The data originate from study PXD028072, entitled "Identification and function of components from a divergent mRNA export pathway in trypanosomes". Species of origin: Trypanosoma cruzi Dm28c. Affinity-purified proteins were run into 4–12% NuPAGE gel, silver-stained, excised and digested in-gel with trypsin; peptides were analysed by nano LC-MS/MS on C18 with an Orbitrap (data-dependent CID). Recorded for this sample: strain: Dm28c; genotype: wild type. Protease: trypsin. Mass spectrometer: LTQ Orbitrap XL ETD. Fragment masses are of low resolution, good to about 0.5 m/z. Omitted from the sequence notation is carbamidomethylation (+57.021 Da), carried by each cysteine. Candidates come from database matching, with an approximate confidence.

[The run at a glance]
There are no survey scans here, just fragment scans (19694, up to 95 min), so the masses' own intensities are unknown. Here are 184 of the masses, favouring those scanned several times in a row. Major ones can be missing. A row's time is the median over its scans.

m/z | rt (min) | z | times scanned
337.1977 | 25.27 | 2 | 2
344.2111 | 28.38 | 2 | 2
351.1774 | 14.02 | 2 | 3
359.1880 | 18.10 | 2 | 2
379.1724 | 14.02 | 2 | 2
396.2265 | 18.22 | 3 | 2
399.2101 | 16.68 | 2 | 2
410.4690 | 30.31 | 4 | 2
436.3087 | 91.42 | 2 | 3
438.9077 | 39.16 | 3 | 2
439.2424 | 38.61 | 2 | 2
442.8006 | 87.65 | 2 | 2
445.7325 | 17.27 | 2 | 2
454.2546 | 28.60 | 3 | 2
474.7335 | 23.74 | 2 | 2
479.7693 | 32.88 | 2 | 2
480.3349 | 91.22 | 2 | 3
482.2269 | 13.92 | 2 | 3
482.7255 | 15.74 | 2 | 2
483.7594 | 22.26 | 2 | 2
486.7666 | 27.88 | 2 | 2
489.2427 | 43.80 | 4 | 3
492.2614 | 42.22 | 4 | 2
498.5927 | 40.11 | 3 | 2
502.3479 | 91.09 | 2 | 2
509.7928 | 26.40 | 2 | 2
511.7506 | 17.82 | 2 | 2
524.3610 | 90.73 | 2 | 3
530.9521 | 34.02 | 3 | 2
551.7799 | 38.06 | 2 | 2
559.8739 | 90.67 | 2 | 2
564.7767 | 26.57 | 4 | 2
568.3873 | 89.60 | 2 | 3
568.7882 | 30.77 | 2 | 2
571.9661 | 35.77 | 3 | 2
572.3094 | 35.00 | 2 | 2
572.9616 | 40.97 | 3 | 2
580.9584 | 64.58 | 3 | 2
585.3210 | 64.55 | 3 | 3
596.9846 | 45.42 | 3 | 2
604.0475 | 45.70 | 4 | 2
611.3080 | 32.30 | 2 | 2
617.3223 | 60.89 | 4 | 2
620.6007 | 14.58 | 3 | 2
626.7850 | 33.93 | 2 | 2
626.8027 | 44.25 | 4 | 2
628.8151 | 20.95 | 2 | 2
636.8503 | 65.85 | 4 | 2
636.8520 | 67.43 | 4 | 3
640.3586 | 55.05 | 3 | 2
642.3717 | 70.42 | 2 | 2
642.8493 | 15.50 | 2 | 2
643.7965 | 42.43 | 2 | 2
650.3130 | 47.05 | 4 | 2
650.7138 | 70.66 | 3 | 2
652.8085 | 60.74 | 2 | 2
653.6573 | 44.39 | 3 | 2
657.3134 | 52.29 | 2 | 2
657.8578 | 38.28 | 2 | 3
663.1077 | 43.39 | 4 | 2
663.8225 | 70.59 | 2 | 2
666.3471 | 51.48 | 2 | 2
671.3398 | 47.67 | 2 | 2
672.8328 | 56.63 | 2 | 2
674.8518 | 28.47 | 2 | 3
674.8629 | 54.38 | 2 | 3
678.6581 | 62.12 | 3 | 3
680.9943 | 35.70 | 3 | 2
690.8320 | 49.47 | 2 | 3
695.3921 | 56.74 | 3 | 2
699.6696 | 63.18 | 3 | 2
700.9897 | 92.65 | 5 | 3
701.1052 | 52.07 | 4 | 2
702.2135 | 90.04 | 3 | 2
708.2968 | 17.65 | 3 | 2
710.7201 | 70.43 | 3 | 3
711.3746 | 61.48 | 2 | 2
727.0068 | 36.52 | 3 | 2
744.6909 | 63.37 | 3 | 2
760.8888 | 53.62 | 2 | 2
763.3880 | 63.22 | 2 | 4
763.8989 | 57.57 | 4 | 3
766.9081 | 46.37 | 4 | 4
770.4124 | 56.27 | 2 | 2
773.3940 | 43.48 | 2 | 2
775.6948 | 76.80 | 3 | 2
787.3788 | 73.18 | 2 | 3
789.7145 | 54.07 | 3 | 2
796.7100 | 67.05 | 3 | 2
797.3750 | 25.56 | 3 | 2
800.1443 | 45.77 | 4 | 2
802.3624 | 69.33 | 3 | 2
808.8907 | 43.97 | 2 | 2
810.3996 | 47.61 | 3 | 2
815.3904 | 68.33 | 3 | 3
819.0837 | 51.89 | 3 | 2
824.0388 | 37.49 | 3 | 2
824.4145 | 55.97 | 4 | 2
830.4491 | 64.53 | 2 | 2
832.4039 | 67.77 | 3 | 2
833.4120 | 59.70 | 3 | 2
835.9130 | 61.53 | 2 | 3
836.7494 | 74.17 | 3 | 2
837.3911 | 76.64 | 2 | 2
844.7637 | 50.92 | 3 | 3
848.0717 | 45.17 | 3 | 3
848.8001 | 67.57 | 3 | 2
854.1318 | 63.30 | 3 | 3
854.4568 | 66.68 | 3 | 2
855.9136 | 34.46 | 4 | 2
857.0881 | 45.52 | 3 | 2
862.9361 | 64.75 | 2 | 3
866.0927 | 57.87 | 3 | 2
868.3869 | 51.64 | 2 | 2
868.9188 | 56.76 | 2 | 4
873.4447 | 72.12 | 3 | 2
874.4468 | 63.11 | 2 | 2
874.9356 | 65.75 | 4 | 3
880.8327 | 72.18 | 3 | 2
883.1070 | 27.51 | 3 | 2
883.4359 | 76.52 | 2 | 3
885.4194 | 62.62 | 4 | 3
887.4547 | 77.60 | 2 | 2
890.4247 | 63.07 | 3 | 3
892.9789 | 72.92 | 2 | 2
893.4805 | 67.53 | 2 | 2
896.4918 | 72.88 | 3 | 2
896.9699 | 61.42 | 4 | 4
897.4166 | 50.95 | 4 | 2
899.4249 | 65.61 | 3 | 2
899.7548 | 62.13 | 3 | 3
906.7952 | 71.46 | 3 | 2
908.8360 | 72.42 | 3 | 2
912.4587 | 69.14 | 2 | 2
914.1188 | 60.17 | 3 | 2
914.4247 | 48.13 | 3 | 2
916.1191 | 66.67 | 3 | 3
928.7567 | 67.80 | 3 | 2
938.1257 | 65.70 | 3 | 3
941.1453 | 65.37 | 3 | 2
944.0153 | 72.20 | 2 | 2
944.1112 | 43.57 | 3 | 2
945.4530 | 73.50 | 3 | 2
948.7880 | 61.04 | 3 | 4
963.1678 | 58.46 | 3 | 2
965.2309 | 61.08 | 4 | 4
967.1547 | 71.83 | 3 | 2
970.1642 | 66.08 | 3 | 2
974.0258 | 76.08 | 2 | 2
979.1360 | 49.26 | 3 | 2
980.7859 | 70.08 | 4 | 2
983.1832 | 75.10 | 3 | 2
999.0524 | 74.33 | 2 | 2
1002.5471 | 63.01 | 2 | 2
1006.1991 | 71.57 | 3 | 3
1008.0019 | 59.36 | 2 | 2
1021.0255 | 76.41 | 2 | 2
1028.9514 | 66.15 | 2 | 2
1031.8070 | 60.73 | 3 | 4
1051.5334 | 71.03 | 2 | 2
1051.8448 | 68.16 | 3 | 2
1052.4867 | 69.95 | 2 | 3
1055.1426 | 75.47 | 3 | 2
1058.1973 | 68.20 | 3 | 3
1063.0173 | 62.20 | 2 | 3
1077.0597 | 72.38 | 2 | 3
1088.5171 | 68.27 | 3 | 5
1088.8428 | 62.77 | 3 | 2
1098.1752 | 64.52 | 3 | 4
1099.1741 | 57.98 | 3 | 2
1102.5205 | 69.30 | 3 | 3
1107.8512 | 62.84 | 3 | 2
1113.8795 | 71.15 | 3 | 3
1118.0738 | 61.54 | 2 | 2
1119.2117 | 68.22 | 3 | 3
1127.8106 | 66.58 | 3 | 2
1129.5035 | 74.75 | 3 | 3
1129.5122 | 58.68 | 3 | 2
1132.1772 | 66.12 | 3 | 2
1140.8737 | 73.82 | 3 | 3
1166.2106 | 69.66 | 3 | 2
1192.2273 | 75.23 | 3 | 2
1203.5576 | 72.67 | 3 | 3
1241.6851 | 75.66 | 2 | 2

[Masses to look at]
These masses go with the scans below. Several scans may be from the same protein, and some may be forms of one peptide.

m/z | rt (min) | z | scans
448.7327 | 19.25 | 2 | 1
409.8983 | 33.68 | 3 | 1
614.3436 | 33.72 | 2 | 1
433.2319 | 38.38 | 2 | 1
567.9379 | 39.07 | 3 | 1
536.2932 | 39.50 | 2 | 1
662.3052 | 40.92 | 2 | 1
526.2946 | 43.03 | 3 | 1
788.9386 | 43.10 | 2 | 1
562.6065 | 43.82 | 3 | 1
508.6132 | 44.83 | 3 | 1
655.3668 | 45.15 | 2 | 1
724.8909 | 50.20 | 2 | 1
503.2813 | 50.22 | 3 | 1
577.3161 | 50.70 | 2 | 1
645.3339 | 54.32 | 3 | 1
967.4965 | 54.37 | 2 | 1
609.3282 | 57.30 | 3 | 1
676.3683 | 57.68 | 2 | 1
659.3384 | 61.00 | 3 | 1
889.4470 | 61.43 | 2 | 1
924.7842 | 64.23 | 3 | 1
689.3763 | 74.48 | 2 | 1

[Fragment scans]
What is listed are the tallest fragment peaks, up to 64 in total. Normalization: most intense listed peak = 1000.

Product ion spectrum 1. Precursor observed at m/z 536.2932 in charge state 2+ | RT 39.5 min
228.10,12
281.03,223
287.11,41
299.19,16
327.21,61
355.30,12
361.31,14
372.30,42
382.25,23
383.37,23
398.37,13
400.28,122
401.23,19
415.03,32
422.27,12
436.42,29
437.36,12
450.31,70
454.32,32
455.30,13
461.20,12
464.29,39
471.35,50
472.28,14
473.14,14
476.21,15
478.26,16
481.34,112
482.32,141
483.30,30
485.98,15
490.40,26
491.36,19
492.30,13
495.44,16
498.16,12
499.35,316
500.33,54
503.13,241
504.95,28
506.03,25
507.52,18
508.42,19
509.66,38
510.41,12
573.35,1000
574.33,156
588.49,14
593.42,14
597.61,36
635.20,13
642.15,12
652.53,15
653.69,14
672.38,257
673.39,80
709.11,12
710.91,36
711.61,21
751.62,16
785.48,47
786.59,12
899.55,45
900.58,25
Fragment assignments:
| m/z | ion |
|---|---|
| 573.35 | y5+ |
| 499.35 | b5+ |
| 672.38 | y6+ |
| 574.33 | y5+ isotope |
| 482.32 | b5-NH3+ |
| 400.28 | b4+ |
| 481.34 | b5-H2O+ |
| 673.39 | y6+ isotope |
| 450.31 | y8++ |
| 500.33 | b5+ isotope |
| 471.35 | a5+ |
| 785.48 | y7+ |
| 899.55 | y8+ |
| 372.30 | a4+ |
| 483.30 | b5-NH3+ isotope |
| 900.58 | y8+ isotope |
| 382.25 | b4-H2O+ |
| 401.23 | b4+ isotope |
| 786.59 | y7+ isotope |
What it could be:
* TANLVPDSVR, 0.99
From: Putative D-isomer specific 2-hydroxyacid dehydrogenase-protein (C4B63_20g1, A0A2V2VI36)

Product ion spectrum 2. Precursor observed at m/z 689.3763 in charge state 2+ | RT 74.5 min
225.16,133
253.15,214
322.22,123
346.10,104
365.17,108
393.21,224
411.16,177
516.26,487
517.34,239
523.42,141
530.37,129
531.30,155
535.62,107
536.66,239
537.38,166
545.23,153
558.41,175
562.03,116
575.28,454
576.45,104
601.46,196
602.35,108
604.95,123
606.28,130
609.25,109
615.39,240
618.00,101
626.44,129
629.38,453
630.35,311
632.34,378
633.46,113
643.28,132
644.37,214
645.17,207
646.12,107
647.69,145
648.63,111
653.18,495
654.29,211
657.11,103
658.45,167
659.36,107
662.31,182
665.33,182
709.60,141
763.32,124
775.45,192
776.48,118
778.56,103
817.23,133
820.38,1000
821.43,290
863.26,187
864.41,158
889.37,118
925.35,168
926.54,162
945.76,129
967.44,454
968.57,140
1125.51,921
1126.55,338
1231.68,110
Fragment assignments:
| m/z | ion |
|---|---|
| 820.38 | y8+ |
| 1125.51 | y11+ |
| 967.44 | y9+ |
| 632.34 | y6+ |
| 1126.55 | y11+ isotope |
| 821.43 | y8+ isotope |
| 615.39 | b6+ |
| 393.21 | b4-H2O+ |
| 253.15 | b2+ |
| 411.16 | b4+ |
| 558.41 | b5+ |
| 968.57 | y9+ isotope |
| 225.16 | a2+ |
| 530.37 | a5+ |
| 763.32 | y7+ |
| 322.22 | b3-H2O+ |
| 633.46 | y6+ isotope |
| 1231.68 | b12+ |
What it could be:
* [+26.0157]-LLSAFGMEVTGVK, 0.80
From: Putative D-isomer specific 2-hydroxyacid dehydrogenase-protein (C4B63_20g1, A0A2V2VI36), if the peptide is right

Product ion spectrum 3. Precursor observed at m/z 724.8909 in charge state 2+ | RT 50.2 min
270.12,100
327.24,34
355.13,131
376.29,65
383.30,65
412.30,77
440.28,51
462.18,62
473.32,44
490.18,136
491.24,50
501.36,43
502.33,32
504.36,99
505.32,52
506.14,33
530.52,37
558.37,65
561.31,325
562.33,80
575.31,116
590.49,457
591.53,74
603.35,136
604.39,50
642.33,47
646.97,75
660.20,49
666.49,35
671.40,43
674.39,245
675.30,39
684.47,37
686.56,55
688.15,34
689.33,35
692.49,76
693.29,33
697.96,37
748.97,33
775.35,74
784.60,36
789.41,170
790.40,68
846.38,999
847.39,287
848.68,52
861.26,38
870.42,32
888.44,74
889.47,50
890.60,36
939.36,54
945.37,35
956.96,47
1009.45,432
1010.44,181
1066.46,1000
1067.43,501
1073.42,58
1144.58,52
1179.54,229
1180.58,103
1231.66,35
Fragment assignments:
| m/z | ion |
|---|---|
| 1066.46 | y11+ |
| 846.38 | y9+ |
| 1067.43 | y11+ isotope |
| 590.49 | y12++ |
| 1009.45 | y10+ |
| 561.31 | y6+ |
| 847.39 | y9+ isotope |
| 674.39 | y7+ |
| 1179.54 | y12+ |
| 1010.44 | y10+ isotope |
| 789.41 | y8+ |
| 603.35 | b6+ |
| 355.13 | a4+ |
| 575.31 | a6+ |
| 1180.58 | y12+ isotope |
| 270.12 | b3+ |
| 504.36 | y5+ |
| 562.33 | y6+ isotope |
| 412.30 | a5+ |
| 775.35 | b8+ |
| 888.44 | b9+ |
| 790.40 | y8+ isotope |
| 376.29 | y4+ |
| 383.30 | b4+ |
| 1073.42 | b11+ |
| 1144.58 | b12+ |
| 440.28 | b5+ |
| 604.39 | b6+ isotope |
| 889.47 | b9+ isotope |
| 660.20 | b7+ |
| 642.33 | b7-H2O+ |
| 1231.66 | b13+ |
| 945.37 | b10+ |
| 870.42 | b9-H2O+ |
What it could be:
* VGIIGYGDIGQASAK, 0.99
From: Putative D-isomer specific 2-hydroxyacid dehydrogenase-protein (C4B63_20g1, A0A2V2VI36)

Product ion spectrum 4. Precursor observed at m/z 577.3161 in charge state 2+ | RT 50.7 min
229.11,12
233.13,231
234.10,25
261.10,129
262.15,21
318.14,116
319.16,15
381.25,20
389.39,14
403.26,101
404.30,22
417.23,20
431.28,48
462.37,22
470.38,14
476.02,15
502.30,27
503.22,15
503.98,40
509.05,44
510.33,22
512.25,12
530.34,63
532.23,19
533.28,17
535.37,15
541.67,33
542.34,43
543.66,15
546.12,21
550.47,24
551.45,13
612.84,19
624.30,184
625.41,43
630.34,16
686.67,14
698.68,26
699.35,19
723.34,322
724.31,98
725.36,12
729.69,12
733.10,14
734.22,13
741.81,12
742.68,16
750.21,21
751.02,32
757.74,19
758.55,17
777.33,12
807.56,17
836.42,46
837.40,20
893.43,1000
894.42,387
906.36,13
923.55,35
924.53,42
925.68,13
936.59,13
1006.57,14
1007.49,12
Fragment assignments:
| m/z | ion |
|---|---|
| 893.43 | y8+ |
| 894.42 | y8+ isotope |
| 723.34 | y6+ |
| 233.13 | a2+ |
| 624.30 | y5+ |
| 261.10 | b2+ |
| 318.14 | b3+ |
| 403.26 | a4+ |
| 724.31 | y6+ isotope |
| 530.34 | b5+ |
| 431.28 | b4+ |
| 836.42 | y7+ |
| 625.41 | y5+ isotope |
| 503.98 | y9++ |
| 502.30 | a5+ |
| 510.33 | y4+ |
| 837.40 | y7+ isotope |
What it could be:
* FIGLVNEYAK, 0.99
From: Putative D-isomer specific 2-hydroxyacid dehydrogenase-protein (C4B63_20g1, A0A2V2VI36)

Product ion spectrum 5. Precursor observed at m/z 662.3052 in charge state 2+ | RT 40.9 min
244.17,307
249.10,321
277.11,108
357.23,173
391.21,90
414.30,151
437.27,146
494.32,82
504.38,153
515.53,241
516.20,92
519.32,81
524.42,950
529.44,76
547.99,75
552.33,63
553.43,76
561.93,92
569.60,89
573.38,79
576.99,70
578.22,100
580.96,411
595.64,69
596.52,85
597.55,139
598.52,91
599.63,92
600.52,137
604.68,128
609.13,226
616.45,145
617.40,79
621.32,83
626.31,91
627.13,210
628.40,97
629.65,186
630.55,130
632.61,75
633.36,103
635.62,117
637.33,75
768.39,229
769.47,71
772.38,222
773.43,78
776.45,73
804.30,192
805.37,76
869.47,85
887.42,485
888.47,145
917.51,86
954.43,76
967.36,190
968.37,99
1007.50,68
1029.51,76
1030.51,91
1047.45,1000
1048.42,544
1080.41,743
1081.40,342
Fragment assignments:
| m/z | ion |
|---|---|
| 1047.45 | y8+ |
| 524.42 | y8++ |
| 1080.41 | b8+ |
| 1048.42 | y8+ isotope |
| 887.42 | y7+ |
| 580.96 | y9++ |
| 1081.40 | b8+ isotope |
| 249.10 | a2+ |
| 244.17 | y2+ |
| 772.38 | y6+ |
| 967.36 | b7+ |
| 357.23 | y3+ |
| 437.27 | b3+ |
| 888.47 | y7+ isotope |
| 277.11 | b2+ |
| 968.37 | b7+ isotope |
| 494.32 | y4+ |
| 773.43 | y6+ isotope |
| 1029.51 | y8-H2O+ |
| 552.33 | b4+ |
What it could be:
* YLCDDYHLPK, 0.99
From: Putative D-isomer specific 2-hydroxyacid dehydrogenase-protein (C4B63_20g1, A0A2V2VI36)

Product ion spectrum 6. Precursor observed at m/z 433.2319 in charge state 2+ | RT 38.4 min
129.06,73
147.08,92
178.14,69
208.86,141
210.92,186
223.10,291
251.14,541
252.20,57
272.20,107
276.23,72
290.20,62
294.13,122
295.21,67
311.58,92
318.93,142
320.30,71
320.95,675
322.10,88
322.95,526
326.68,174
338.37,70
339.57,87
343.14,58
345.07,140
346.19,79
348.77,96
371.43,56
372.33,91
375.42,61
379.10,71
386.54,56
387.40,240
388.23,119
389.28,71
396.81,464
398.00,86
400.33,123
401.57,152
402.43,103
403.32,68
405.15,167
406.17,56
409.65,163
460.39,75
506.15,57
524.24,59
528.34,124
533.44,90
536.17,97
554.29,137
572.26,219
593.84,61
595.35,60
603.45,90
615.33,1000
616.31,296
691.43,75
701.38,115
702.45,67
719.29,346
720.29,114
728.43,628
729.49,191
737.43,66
Fragment assignments:
| m/z | ion |
|---|---|
| 615.33 | y5+ |
| 728.43 | y6+ |
| 251.14 | b2+ |
| 719.29 | b6+ |
| 616.31 | y5+ isotope |
| 223.10 | a2+ |
| 572.26 | b5+ |
| 729.49 | y6+ isotope |
| 554.29 | b5-H2O+ |
| 528.34 | y4+ |
| 294.13 | y2+ |
| 701.38 | b6-H2O+ |
| 720.29 | b6+ isotope |
| 147.08 | y1+ |
| 691.43 | a6+ |
| 129.06 | y1-H2O+ |
| 276.23 | y2-H2O+ |
| 320.30 | b3-H2O+ |
| 702.45 | b6-H2O+ isotope |
What it could be:
* HLSSFFK, 0.98
From: Putative D-isomer specific 2-hydroxyacid dehydrogenase-protein (C4B63_20g1, A0A2V2VI36)

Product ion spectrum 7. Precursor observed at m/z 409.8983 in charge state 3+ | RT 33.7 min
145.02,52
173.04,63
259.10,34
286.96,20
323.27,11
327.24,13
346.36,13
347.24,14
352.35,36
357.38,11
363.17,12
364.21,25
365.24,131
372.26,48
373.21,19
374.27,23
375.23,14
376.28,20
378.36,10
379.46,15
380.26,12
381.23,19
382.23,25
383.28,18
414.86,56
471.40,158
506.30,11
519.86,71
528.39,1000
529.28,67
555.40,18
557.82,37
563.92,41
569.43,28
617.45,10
Fragment assignments:
| m/z | ion |
|---|---|
| 528.39 | y9++ |
| 471.40 | y8++ |
| 365.24 | y6++ |
| 173.04 | b2+ |
| 414.86 | y7++ |
| 145.02 | a2+ |
| 372.26 | a4+ |
| 563.92 | y10++ |
| 382.23 | b4-H2O+ |
| 286.96 | b3+ |
What it could be:
* TANLVPDSVRR, 0.99
From: Putative D-isomer specific 2-hydroxyacid dehydrogenase-protein (C4B63_20g1, A0A2V2VI36)

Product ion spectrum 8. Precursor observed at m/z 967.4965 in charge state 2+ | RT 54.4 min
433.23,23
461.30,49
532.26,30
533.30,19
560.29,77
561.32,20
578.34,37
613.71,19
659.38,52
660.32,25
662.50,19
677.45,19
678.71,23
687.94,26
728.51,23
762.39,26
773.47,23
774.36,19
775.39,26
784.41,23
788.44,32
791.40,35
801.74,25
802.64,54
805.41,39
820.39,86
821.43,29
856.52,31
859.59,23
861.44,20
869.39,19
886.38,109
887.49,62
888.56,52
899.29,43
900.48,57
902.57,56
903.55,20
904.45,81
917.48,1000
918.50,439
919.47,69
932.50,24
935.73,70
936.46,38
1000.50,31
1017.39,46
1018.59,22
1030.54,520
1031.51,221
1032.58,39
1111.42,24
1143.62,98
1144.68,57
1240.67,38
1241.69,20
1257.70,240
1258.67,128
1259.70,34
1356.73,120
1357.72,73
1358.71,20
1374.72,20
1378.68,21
Fragment assignments:
| m/z | ion |
|---|---|
| 917.48 | y8+ |
| 1030.54 | y9+ |
| 918.50 | y8+ isotope |
| 1257.70 | y11+ |
| 1031.51 | y9+ isotope |
| 1258.67 | y11+ isotope |
| 1356.73 | y12+ |
| 886.38 | b8-H2O+ |
| 1143.62 | y10+ |
| 820.39 | y7+ |
| 904.45 | b8+ |
| 560.29 | b5-H2O+ |
| 1357.72 | y12+ isotope |
| 1144.68 | y10+ isotope |
| 900.48 | y8-NH3+ |
| 659.38 | b6-H2O+ |
| 461.30 | b4-H2O+ |
| 1017.39 | b9+ |
| 1240.67 | y11-NH3+ |
| 578.34 | b5+ |
| 791.40 | b7+ |
| 1000.50 | b9-NH3+ |
| 821.43 | y7+ isotope |
| 773.47 | b7-H2O+ |
| 728.51 | y13++ |
| 859.59 | y15++ |
| 1018.59 | b9+ isotope |
| 1241.69 | y11-NH3+ isotope |
| 561.32 | b5-H2O+ isotope |
| 533.30 | y4+ |
What it could be:
* ESDFVVNILPGTEETKR, 0.99
From: Putative D-isomer specific 2-hydroxyacid dehydrogenase-protein (C4B63_20g1, A0A2V2VI36)

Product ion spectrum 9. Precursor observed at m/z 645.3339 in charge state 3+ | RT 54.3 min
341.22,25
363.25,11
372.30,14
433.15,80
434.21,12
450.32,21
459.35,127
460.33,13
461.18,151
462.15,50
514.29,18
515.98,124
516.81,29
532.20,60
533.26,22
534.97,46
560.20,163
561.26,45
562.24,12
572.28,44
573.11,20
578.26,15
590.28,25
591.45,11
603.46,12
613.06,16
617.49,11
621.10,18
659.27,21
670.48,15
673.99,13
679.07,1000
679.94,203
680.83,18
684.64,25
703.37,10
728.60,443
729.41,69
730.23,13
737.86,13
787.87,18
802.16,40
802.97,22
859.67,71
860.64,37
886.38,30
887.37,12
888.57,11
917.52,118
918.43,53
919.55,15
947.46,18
The same neutral mass as scan 8, at another charge and at about the same time. The peaks in common include that scan's y8+, y13++ and y15++.
Fragment assignments:
| m/z | ion |
|---|---|
| 679.07 | y12++ |
| 728.60 | y13++ |
| 560.20 | b5-H2O+ |
| 461.18 | b4-H2O+ |
| 459.35 | y8++ |
| 515.98 | y9++ |
| 917.52 | y8+ |
| 859.67 | y15++ |
| 918.43 | y8+ isotope |
| 462.15 | b4-H2O+ isotope |
| 561.26 | b5-H2O+ isotope |
| 572.28 | y10++ |
| 802.16 | y14++ |
| 886.38 | b8-H2O+ |
| 659.27 | b6-H2O+ |
| 887.37 | b8-H2O+ isotope |
What it could be:
* ESDFVVNILPGTEETKR, 0.99
From: Putative D-isomer specific 2-hydroxyacid dehydrogenase-protein (C4B63_20g1, A0A2V2VI36)

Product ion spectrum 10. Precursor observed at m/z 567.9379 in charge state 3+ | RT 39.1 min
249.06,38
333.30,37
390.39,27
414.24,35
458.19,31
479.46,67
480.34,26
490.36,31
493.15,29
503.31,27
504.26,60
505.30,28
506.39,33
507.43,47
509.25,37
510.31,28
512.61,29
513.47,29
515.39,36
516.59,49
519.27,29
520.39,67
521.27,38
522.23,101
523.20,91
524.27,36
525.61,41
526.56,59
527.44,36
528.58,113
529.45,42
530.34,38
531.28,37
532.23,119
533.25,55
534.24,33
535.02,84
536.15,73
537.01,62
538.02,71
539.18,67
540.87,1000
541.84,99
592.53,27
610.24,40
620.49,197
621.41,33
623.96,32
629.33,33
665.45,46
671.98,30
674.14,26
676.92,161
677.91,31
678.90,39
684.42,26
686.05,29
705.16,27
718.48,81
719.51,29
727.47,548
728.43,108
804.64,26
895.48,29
Fragment assignments:
| m/z | ion |
|---|---|
| 727.47 | y13++ |
| 620.49 | y11++ |
| 676.92 | y12++ |
| 528.58 | y14-H2O+++ or y14-NH3+++ |
| 718.48 | y13-H2O++ |
| 520.39 | b5+ |
| 665.45 | y5+ |
| 249.06 | b2+ |
| 895.48 | y7+ |
What it could be:
* TM[+15.9949]TLGSTVDDFKQDK, 0.98
From: Putative D-isomer specific 2-hydroxyacid dehydrogenase-protein (C4B63_20g1, A0A2V2VI36)

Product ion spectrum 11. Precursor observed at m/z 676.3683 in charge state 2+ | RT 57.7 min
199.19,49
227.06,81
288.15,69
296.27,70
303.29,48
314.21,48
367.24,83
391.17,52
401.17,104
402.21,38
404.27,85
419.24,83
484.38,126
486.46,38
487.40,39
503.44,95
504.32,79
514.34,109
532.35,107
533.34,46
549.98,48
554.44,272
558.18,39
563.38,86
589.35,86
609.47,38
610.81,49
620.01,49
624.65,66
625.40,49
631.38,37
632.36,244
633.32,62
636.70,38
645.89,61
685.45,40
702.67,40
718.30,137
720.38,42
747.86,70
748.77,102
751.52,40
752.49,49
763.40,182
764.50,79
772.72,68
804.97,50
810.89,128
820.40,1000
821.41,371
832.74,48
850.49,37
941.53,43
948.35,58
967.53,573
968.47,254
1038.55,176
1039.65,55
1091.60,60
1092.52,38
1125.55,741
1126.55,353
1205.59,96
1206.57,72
Fragment assignments:
| m/z | ion |
|---|---|
| 820.40 | y8+ |
| 1125.55 | y11+ |
| 967.53 | y9+ |
| 821.41 | y8+ isotope |
| 1126.55 | y11+ isotope |
| 554.44 | y11-H2O++ |
| 968.47 | y9+ isotope |
| 632.36 | y6+ |
| 763.40 | y7+ |
| 1038.55 | y10+ |
| 484.38 | y9++ |
| 514.34 | b5-H2O+ |
| 532.35 | b5+ |
| 1205.59 | b12+ |
| 503.44 | y5+ |
| 563.38 | y11++ |
| 589.35 | b6+ |
| 404.27 | y4+ |
| 367.24 | b4-H2O+ |
| 227.06 | b2+ |
| 764.50 | y7+ isotope |
| 1206.57 | b12+ isotope |
| 296.27 | b3-H2O+ |
| 633.32 | y6+ isotope |
| 948.35 | b9+ |
| 1039.65 | y10+ isotope |
| 199.19 | a2+ |
| 620.01 | y12++ |
| 314.21 | b3+ |
| 303.29 | y3+ |
| 533.34 | b5+ isotope |
| 720.38 | b7+ |
What it could be:
* LLSAFGMEVTGVK, 0.99
From: Putative D-isomer specific 2-hydroxyacid dehydrogenase-protein (C4B63_20g1, A0A2V2VI36)

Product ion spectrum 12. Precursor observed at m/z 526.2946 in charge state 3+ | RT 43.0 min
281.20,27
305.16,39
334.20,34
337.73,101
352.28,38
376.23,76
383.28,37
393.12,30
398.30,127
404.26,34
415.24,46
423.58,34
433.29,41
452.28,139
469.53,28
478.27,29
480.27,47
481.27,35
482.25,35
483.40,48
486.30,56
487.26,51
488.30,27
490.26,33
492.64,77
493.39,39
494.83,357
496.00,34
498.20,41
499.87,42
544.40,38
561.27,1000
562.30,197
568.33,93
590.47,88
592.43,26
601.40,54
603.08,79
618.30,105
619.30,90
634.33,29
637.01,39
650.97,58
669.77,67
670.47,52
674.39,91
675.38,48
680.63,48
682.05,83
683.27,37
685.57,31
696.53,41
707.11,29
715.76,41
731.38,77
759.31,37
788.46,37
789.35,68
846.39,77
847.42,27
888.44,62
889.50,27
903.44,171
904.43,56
Against scan 3, the neutral mass is about 128.09 Da heavier. Shared peaks include scan 3's y4+, y6+, y7+, y8+, y9+ and y12++. Shifted by that mass: that scan's b3+ to 398.30 (b4+ here), b5+ to 568.33 (b6+ here), b6+ to 731.38 (b7+ here), b7+ to 788.46 (b8+ here), b8+ to 903.44 (b9+ here).
Fragment assignments:
| m/z | ion |
|---|---|
| 561.27 | y6+ |
| 562.30 | y6+ isotope |
| 903.44 | b9+ |
| 452.28 | b9++ |
| 398.30 | b4+ |
| 337.73 | y7++ |
| 568.33 | b6+ |
| 674.39 | y7+ |
| 590.47 | y12++ |
| 846.39 | y9+ |
| 731.38 | b7+ |
| 376.23 | y4+ |
| 789.35 | y8+ |
| 904.43 | b9+ isotope |
| 305.16 | y3+ |
| 788.46 | b8+ |
| 847.42 | y9+ isotope |
What it could be:
* KVGIIGYGDIGQASAK, 0.99
From: Putative D-isomer specific 2-hydroxyacid dehydrogenase-protein (C4B63_20g1, A0A2V2VI36)

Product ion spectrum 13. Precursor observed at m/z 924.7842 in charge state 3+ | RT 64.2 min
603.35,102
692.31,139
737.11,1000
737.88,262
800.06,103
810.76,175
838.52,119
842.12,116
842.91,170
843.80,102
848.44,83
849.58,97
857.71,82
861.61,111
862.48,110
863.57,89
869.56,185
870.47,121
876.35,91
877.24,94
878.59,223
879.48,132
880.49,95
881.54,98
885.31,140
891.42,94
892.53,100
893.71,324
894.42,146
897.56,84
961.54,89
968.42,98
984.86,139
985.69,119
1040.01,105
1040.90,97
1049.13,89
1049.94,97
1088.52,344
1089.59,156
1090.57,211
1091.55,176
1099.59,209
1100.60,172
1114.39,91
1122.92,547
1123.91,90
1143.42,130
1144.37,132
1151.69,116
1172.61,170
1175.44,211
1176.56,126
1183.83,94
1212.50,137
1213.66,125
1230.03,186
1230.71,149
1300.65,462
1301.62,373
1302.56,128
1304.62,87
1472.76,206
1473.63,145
Fragment assignments:
| m/z | ion |
|---|---|
| 737.11 | y13++ |
| 1122.92 | y19++ |
| 1300.65 | b12+ |
| 1301.62 | b12+ isotope |
| 1088.52 | y9+ |
| 1090.57 | b10+ |
| 1175.44 | y10+ |
| 1472.76 | y13+ |
| 1091.55 | b10+ isotope |
| 842.91 | b16++ |
| 1089.59 | y9+ isotope |
| 1473.63 | y13+ isotope |
| 692.31 | y6+ |
| 984.86 | y17++ |
| 1176.56 | y10+ isotope |
| 842.12 | y15++ |
| 891.42 | b17++ |
| 961.54 | b9+ |
| 1049.13 | y18++ |
| 1304.62 | y11+ |
What it could be:
* GASVDVFEREPLPAESPLWDISDDK, 0.99
From: Putative D-isomer specific 2-hydroxyacid dehydrogenase-protein (C4B63_20g1, A0A2V2VI36)

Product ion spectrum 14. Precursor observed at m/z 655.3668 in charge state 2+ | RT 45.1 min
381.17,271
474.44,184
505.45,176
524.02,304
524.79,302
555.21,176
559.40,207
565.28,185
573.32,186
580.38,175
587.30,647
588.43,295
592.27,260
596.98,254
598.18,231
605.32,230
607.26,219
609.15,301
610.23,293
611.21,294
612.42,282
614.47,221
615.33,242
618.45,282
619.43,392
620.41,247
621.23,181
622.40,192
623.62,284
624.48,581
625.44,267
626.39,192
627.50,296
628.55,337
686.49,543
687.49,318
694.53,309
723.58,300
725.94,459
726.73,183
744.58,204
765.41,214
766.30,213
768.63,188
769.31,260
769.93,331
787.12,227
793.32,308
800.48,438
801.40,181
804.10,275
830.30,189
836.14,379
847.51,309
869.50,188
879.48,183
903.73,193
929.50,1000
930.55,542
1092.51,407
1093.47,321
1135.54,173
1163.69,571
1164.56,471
Relative to scan 4, this peptide measures about 156.10 Da heavier. The peaks in common include scan 4's y5+ and y6+. Moved by the same mass: scan 4's b3+ to 474.44 (b4+ here), b4+ to 587.30 (b5+ here), b5+ to 686.49 (b6+ here).
Fragment assignments:
| m/z | ion |
|---|---|
| 929.50 | b8+ |
| 587.30 | b5+ |
| 624.48 | y5+ |
| 1163.69 | b10+ |
| 686.49 | b6+ |
| 930.55 | b8+ isotope |
| 1164.56 | b10+ isotope |
| 800.48 | b7+ |
| 1092.51 | b9+ |
| 1093.47 | b9+ isotope |
| 687.49 | b6+ isotope |
| 723.58 | y6+ |
| 588.43 | b5+ isotope |
| 381.17 | y3+ |
| 625.44 | y5+ isotope |
| 607.26 | y5-NH3+ |
| 474.44 | b4+ |
| 801.40 | b7+ isotope |
What it could be:
* RFIGLVNEYAK, 0.99
From: Putative D-isomer specific 2-hydroxyacid dehydrogenase-protein (C4B63_20g1, A0A2V2VI36)

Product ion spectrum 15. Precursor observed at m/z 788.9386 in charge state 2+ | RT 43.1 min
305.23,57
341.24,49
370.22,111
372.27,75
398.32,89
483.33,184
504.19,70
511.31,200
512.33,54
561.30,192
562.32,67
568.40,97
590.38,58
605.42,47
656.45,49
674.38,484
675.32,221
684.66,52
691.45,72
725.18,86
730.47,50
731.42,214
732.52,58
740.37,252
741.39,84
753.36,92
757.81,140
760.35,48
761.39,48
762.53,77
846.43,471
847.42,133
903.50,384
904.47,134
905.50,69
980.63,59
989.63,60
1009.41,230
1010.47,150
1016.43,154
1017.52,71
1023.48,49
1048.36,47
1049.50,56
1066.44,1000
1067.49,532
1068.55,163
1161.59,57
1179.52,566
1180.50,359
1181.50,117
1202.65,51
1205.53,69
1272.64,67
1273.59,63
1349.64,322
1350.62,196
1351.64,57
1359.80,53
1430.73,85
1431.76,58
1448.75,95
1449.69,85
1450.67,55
The same neutral mass as scan 12, in a different charge state and at about the same time. Recurring here: scan 12's b6+, b7+, b9+, y3+, y6+, y7+, y9+ and y12++.
Fragment assignments:
| m/z | ion |
|---|---|
| 1066.44 | y11+ |
| 1179.52 | y12+ |
| 1067.49 | y11+ isotope |
| 674.38 | y7+ |
| 846.43 | y9+ |
| 903.50 | b9+ |
| 1180.50 | y12+ isotope |
| 1349.64 | y14+ |
| 1009.41 | y10+ |
| 675.32 | y7+ isotope |
| 731.42 | b7+ |
| 511.31 | b5+ |
| 1350.62 | y14+ isotope |
| 561.30 | y6+ |
| 483.33 | a5+ |
| 1016.43 | b10+ |
| 1010.47 | y10+ isotope |
| 904.47 | b9+ isotope |
| 847.42 | y9+ isotope |
| 370.22 | a4+ |
| 568.40 | b6+ |
| 1448.75 | y15+ |
| 398.32 | b4+ |
| 725.18 | y15++ |
| 1449.69 | y15+ isotope |
| 1430.73 | b15+ |
| 1017.52 | b10+ isotope |
| 504.19 | y5+ |
| 562.32 | y6+ isotope |
| 1272.64 | b13+ |
| 1273.59 | b13+ isotope |
| 590.38 | y12++ |
| 732.52 | b7+ isotope |
| 1161.59 | y12-H2O+ |
| 305.23 | y3+ |
| 1049.50 | y11-NH3+ |
| 512.33 | b5+ isotope |
| 1359.80 | b14+ |
| 656.45 | y7-H2O+ |
| 760.35 | a8+ |
What it could be:
* KVGIIGYGDIGQASAK, 0.99
From: Putative D-isomer specific 2-hydroxyacid dehydrogenase-protein (C4B63_20g1, A0A2V2VI36)

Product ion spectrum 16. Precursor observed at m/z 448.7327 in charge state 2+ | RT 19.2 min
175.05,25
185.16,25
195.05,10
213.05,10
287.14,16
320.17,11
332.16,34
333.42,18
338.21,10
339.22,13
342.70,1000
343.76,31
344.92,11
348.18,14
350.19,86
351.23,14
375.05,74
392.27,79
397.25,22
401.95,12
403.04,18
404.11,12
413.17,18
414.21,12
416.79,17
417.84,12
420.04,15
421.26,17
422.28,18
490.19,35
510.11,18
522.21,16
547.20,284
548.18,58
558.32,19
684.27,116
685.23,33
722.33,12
Fragment assignments:
| m/z | ion |
|---|---|
| 342.70 | y6++ |
| 547.20 | y5+ |
| 684.27 | y6+ |
| 350.19 | b3+ |
| 392.27 | y7++ |
| 375.05 | y3+ |
| 548.18 | y5+ isotope |
| 490.19 | y4+ |
| 332.16 | b3-H2O+ |
| 685.23 | y6+ isotope |
| 185.16 | a2+ |
| 175.05 | y1+ |
| 351.23 | b3+ isotope |
What it could be:
* LVHGDAER, 0.99
From: Putative D-isomer specific 2-hydroxyacid dehydrogenase-protein (C4B63_20g1, A0A2V2VI36)

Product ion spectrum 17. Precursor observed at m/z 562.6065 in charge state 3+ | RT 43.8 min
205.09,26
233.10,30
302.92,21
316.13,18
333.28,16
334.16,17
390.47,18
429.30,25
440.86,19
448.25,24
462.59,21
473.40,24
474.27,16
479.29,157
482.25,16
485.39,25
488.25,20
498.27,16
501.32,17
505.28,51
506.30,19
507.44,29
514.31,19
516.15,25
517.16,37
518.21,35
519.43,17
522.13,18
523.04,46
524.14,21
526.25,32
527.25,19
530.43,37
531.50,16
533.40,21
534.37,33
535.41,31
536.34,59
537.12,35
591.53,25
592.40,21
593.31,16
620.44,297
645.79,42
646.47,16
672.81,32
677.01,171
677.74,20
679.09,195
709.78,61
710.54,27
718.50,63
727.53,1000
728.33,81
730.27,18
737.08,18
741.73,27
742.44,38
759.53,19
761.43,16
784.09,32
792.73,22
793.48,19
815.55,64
Compared with scan 10, the neutral mass is about 15.99 Da lighter. The peaks in common include that scan's y11++, y12++ and y13++. Shifted by that mass: scan 10's b2+ to 233.10.
Fragment assignments:
| m/z | ion |
|---|---|
| 727.53 | y13++ |
| 620.44 | y11++ |
| 677.01 | y12++ |
| 479.29 | y13-H2O+++ |
| 233.10 | b2+ |
| 205.09 | a2+ |
| 429.30 | b4-H2O+ |
| 448.25 | y7++ |
What it could be:
* TMTLGSTVDDFKQDK, 0.99
From: Putative D-isomer specific 2-hydroxyacid dehydrogenase-protein (C4B63_20g1, A0A2V2VI36)

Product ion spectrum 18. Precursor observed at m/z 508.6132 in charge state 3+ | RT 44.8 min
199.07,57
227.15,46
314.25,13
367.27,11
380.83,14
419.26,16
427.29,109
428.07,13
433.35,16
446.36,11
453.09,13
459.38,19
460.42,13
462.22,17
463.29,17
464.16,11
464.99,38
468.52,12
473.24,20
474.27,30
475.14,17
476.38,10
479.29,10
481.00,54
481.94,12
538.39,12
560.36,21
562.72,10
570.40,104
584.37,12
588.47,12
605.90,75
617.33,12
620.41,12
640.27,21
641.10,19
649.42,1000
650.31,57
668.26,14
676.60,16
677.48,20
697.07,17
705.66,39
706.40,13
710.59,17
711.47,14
Compared with scan 11, this peptide measures about 172.10 Da heavier. Recurring here: scan 11's b2+. Shifted by that mass, divided by the ion's charge: scan 11's y9++ to 570.40 (y10++ here), y11++ to 649.42 (y12++ here).
Fragment assignments:
| m/z | ion |
|---|---|
| 649.42 | y12++ |
| 427.29 | y12-H2O+++ |
| 570.40 | y10++ |
| 605.90 | y11++ |
| 199.07 | a2+ |
| 227.15 | b2+ |
| 560.36 | y5+ |
What it could be:
* LLSAFGM[+15.9949]EVTGVKR, 0.99
From: Putative D-isomer specific 2-hydroxyacid dehydrogenase-protein (C4B63_20g1, A0A2V2VI36)

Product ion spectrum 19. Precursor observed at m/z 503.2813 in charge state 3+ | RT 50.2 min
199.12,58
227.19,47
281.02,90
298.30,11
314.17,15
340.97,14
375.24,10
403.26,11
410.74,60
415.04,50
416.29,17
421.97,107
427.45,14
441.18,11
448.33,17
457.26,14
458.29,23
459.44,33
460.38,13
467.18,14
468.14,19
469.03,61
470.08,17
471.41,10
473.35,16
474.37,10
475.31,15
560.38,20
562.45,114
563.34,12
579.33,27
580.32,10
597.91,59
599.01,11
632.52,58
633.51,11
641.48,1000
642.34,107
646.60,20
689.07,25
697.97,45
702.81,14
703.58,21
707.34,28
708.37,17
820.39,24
Relative to scan 18, the neutral mass is about 16.00 Da lighter. Shared peaks include scan 18's b2+. Shifted by that mass, divided by the ion's charge: that scan's y10++ to 562.45, y11++ to 597.91, y12++ to 641.48.
Fragment assignments:
| m/z | ion |
|---|---|
| 641.48 | y12++ |
| 562.45 | y10++ |
| 421.97 | y12-H2O+++ |
| 281.02 | y5++ |
| 597.91 | y11++ |
| 632.52 | y12-H2O++ |
| 199.12 | a2+ |
| 227.19 | b2+ |
| 697.97 | y13++ |
| 459.44 | y4+ |
| 689.07 | y13-H2O++ |
| 460.38 | y4+ isotope |
What it could be:
* LLSAFGMEVTGVKR, 0.99
From: Putative D-isomer specific 2-hydroxyacid dehydrogenase-protein (C4B63_20g1, A0A2V2VI36)

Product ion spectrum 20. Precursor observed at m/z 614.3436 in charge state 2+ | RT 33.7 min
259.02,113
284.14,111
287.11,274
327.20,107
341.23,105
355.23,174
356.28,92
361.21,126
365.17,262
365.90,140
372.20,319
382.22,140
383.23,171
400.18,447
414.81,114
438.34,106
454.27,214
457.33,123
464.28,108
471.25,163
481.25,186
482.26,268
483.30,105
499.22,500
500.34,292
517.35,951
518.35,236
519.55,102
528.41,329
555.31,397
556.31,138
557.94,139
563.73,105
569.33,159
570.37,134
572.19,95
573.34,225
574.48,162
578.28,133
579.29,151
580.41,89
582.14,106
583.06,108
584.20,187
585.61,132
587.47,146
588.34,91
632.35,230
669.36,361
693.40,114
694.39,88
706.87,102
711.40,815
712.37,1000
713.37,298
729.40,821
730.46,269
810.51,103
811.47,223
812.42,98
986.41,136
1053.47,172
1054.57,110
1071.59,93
Same neutral mass as scan 7, at another charge and at about the same time. Recurring here: scan 7's b3+, y6++, y7++ and y9++.
Fragment assignments:
| m/z | ion |
|---|---|
| 712.37 | y6-NH3+ |
| 517.35 | y4+ |
| 729.40 | y6+ |
| 711.40 | b7+ |
| 499.22 | b5+ |
| 400.18 | b4+ |
| 528.41 | y9++ |
| 372.20 | a4+ |
| 713.37 | y6-NH3+ isotope |
| 287.11 | b3+ |
| 730.46 | y6+ isotope |
| 482.26 | b5-NH3+ |
| 365.17 | y6++ |
| 518.35 | y4+ isotope |
| 632.35 | y5+ |
| 811.47 | y7-NH3+ |
| 481.25 | b5-H2O+ |
| 1053.47 | b10+ |
| 383.23 | b4-NH3+ |
| 471.25 | y8++ or a5+ |
| 579.29 | b6-NH3+ |
| 382.22 | b4-H2O+ |
| 578.28 | b6-H2O+ |
| 414.81 | y7++ |
| 693.40 | b7-H2O+ |
| 1054.57 | b10+ isotope |
| 483.30 | b5-NH3+ isotope |
| 812.42 | y7-NH3+ isotope |
What it could be:
* TANLVPDSVRR, 0.99
From: Putative D-isomer specific 2-hydroxyacid dehydrogenase-protein (C4B63_20g1, A0A2V2VI36)

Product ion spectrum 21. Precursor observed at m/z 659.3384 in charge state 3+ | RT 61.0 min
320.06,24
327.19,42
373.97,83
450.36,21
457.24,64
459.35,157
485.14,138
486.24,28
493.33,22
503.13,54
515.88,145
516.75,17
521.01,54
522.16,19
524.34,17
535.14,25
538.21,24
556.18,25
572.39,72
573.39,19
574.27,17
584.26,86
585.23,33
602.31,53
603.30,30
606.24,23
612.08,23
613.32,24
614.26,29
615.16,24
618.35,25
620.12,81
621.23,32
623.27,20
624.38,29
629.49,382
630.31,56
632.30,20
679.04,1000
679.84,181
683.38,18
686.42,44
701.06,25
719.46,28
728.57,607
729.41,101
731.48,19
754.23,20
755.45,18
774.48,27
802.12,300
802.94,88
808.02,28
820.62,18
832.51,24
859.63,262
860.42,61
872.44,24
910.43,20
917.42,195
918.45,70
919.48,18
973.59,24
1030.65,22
Relative to scan 9, the neutral mass is about 42.01 Da heavier. Shared peaks include scan 9's y8+, y8++, y9++, y10++, y12++, y13++, y14++ and y15++.
Fragment assignments:
| m/z | ion |
|---|---|
| 679.04 | y12++ |
| 728.57 | y13++ |
| 629.49 | y11++ |
| 802.12 | y14++ |
| 859.63 | y15++ |
| 917.42 | y8+ |
| 459.35 | y8++ |
| 515.88 | y9++ |
| 373.97 | b3+ |
| 620.12 | b5+ |
| 572.39 | y10++ |
| 918.45 | y8+ isotope |
| 521.01 | b4+ |
| 503.13 | b4-H2O+ |
| 621.23 | b5+ isotope |
| 522.16 | b4+ isotope |
What it could be:
* [+42.0106]-ESDFVVNILPGTEETKR, 0.80
From: Putative D-isomer specific 2-hydroxyacid dehydrogenase-protein (C4B63_20g1, A0A2V2VI36), if the peptide is right

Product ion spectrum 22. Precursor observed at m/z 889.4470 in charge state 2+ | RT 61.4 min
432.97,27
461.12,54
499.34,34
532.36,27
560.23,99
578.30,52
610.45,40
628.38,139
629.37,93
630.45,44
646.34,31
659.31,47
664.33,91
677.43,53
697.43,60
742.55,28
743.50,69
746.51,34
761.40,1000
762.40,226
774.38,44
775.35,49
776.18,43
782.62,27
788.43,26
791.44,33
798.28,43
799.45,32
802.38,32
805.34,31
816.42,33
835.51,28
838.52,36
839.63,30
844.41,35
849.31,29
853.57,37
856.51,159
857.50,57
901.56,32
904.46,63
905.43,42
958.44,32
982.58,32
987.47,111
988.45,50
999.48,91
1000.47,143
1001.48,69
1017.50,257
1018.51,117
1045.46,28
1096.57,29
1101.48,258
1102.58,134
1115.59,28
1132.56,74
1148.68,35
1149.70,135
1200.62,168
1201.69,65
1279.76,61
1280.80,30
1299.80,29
Compared with scan 8, this peptide measures about 156.10 Da lighter. Recurring here: scan 8's b5+, b7+, b8+ and b9+. Shifted by that mass: that scan's y7+ to 664.33 (y6+ here), y8+ to 761.40 (y7+ here), y10+ to 987.47 (y9+ here), y11+ to 1101.48 (y10+ here), y12+ to 1200.62 (y11+ here).
Fragment assignments:
| m/z | ion |
|---|---|
| 761.40 | y7+ |
| 1101.48 | y10+ |
| 1017.50 | b9+ |
| 762.40 | y7+ isotope |
| 1200.62 | y11+ |
| 856.51 | y8-H2O+ |
| 1000.47 | b9-NH3+ |
| 1102.58 | y10+ isotope |
| 1018.51 | b9+ isotope |
| 987.47 | y9+ |
| 560.23 | b5-H2O+ |
| 999.48 | b9-H2O+ |
| 664.33 | y6+ |
| 1001.48 | b9-NH3+ isotope |
| 1201.69 | y11+ isotope |
| 904.46 | b8+ |
| 461.12 | b4-H2O+ |
| 677.43 | b6+ |
| 578.30 | b5+ |
| 988.45 | y9+ isotope |
| 659.31 | b6-H2O+ |
| 774.38 | b7-NH3+ |
| 905.43 | b8+ isotope |
| 791.44 | b7+ |
| 646.34 | y6-H2O+ |
| 1299.80 | y12+ |
| 1096.57 | b10-H2O+ |
What it could be:
* ESDFVVNILPGTEETK, 0.90
From: Putative D-isomer specific 2-hydroxyacid dehydrogenase-protein (C4B63_20g1, A0A2V2VI36)

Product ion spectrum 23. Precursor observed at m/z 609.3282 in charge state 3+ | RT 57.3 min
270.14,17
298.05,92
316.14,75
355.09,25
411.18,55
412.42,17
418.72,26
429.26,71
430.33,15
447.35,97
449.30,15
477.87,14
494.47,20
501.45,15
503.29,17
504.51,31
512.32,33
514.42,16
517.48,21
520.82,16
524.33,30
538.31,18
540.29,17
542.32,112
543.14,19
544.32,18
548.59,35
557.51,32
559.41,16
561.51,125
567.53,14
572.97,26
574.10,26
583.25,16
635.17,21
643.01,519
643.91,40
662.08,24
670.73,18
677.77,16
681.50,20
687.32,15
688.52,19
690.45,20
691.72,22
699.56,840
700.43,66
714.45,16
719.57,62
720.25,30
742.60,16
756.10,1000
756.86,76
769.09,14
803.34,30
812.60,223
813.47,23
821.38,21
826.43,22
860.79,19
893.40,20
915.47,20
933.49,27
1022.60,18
Fragment assignments:
| m/z | ion |
|---|---|
| 756.10 | y14++ |
| 699.56 | y13++ |
| 643.01 | y12++ |
| 812.60 | y15++ |
| 561.51 | y11++ |
| 542.32 | b5+ |
| 447.35 | y9++ |
| 298.05 | b3-H2O+ |
| 316.14 | b3+ |
| 411.18 | b4-H2O+ |
| 524.33 | b5-H2O+ |
| 933.49 | b8+ |
| 418.72 | y8++ |
| 893.40 | y9+ |
| 543.14 | b5+ isotope |
What it could be:
* DSIILYVEGPVGHDAIK, 0.99
From: Putative D-isomer specific 2-hydroxyacid dehydrogenase-protein (C4B63_20g1, A0A2V2VI36)

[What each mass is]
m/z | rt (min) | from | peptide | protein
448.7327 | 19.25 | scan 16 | LVHGDAER | Putative D-isomer specific 2-hydroxyacid dehydrogenase-protein (A0A2V2VI36)
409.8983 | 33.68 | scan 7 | TANLVPDSVRR | Putative D-isomer specific 2-hydroxyacid dehydrogenase-protein (A0A2V2VI36)
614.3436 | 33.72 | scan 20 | TANLVPDSVRR | Putative D-isomer specific 2-hydroxyacid dehydrogenase-protein (A0A2V2VI36)
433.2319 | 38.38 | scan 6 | HLSSFFK | Putative D-isomer specific 2-hydroxyacid dehydrogenase-protein (A0A2V2VI36)
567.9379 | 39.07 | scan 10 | TM[+15.9949]TLGSTVDDFKQDK | Putative D-isomer specific 2-hydroxyacid dehydrogenase-protein (A0A2V2VI36)
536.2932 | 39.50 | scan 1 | TANLVPDSVR | Putative D-isomer specific 2-hydroxyacid dehydrogenase-protein (A0A2V2VI36)
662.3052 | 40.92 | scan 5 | YLCDDYHLPK | Putative D-isomer specific 2-hydroxyacid dehydrogenase-protein (A0A2V2VI36)
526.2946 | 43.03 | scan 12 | KVGIIGYGDIGQASAK | Putative D-isomer specific 2-hydroxyacid dehydrogenase-protein (A0A2V2VI36)
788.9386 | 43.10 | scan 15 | KVGIIGYGDIGQASAK | Putative D-isomer specific 2-hydroxyacid dehydrogenase-protein (A0A2V2VI36)
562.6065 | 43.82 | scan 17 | TMTLGSTVDDFKQDK | Putative D-isomer specific 2-hydroxyacid dehydrogenase-protein (A0A2V2VI36)
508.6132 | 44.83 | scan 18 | LLSAFGM[+15.9949]EVTGVKR | Putative D-isomer specific 2-hydroxyacid dehydrogenase-protein (A0A2V2VI36)
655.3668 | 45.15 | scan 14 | RFIGLVNEYAK | Putative D-isomer specific 2-hydroxyacid dehydrogenase-protein (A0A2V2VI36)
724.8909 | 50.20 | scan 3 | VGIIGYGDIGQASAK | Putative D-isomer specific 2-hydroxyacid dehydrogenase-protein (A0A2V2VI36)
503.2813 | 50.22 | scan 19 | LLSAFGMEVTGVKR | Putative D-isomer specific 2-hydroxyacid dehydrogenase-protein (A0A2V2VI36)
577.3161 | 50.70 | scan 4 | FIGLVNEYAK | Putative D-isomer specific 2-hydroxyacid dehydrogenase-protein (A0A2V2VI36)
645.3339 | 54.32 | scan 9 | ESDFVVNILPGTEETKR | Putative D-isomer specific 2-hydroxyacid dehydrogenase-protein (A0A2V2VI36)
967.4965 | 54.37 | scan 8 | ESDFVVNILPGTEETKR | Putative D-isomer specific 2-hydroxyacid dehydrogenase-protein (A0A2V2VI36)
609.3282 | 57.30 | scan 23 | DSIILYVEGPVGHDAIK | Putative D-isomer specific 2-hydroxyacid dehydrogenase-protein (A0A2V2VI36)
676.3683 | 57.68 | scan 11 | LLSAFGMEVTGVK | Putative D-isomer specific 2-hydroxyacid dehydrogenase-protein (A0A2V2VI36)
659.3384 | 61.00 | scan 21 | [+42.0106]-ESDFVVNILPGTEETKR (uncertain) | Putative D-isomer specific 2-hydroxyacid dehydrogenase-protein (A0A2V2VI36), if the peptide is right
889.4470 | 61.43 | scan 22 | ESDFVVNILPGTEETK | Putative D-isomer specific 2-hydroxyacid dehydrogenase-protein (A0A2V2VI36)
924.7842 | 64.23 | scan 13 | GASVDVFEREPLPAESPLWDISDDK | Putative D-isomer specific 2-hydroxyacid dehydrogenase-protein (A0A2V2VI36)
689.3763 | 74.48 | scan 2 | [+26.0157]-LLSAFGMEVTGVK (uncertain) | Putative D-isomer specific 2-hydroxyacid dehydrogenase-protein (A0A2V2VI36), if the peptide is right

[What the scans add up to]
- Scans 1, 3, 4, 5, 6, 7, 8, 9, 10, 11, 12, 13, 14, 15, 16, 17, 18, 19, 20, 22 and 23: 16 peptides of Putative D-isomer specific 2-hydroxyacid dehydrogenase-protein (C4B63_20g1, A0A2V2VI36). These scans cover residues 24-45, 49-75, 157-186, 200-207, 213-229, 270-294 and 305-325 of its 340 residues. Scans 2 and 21 may belong here too.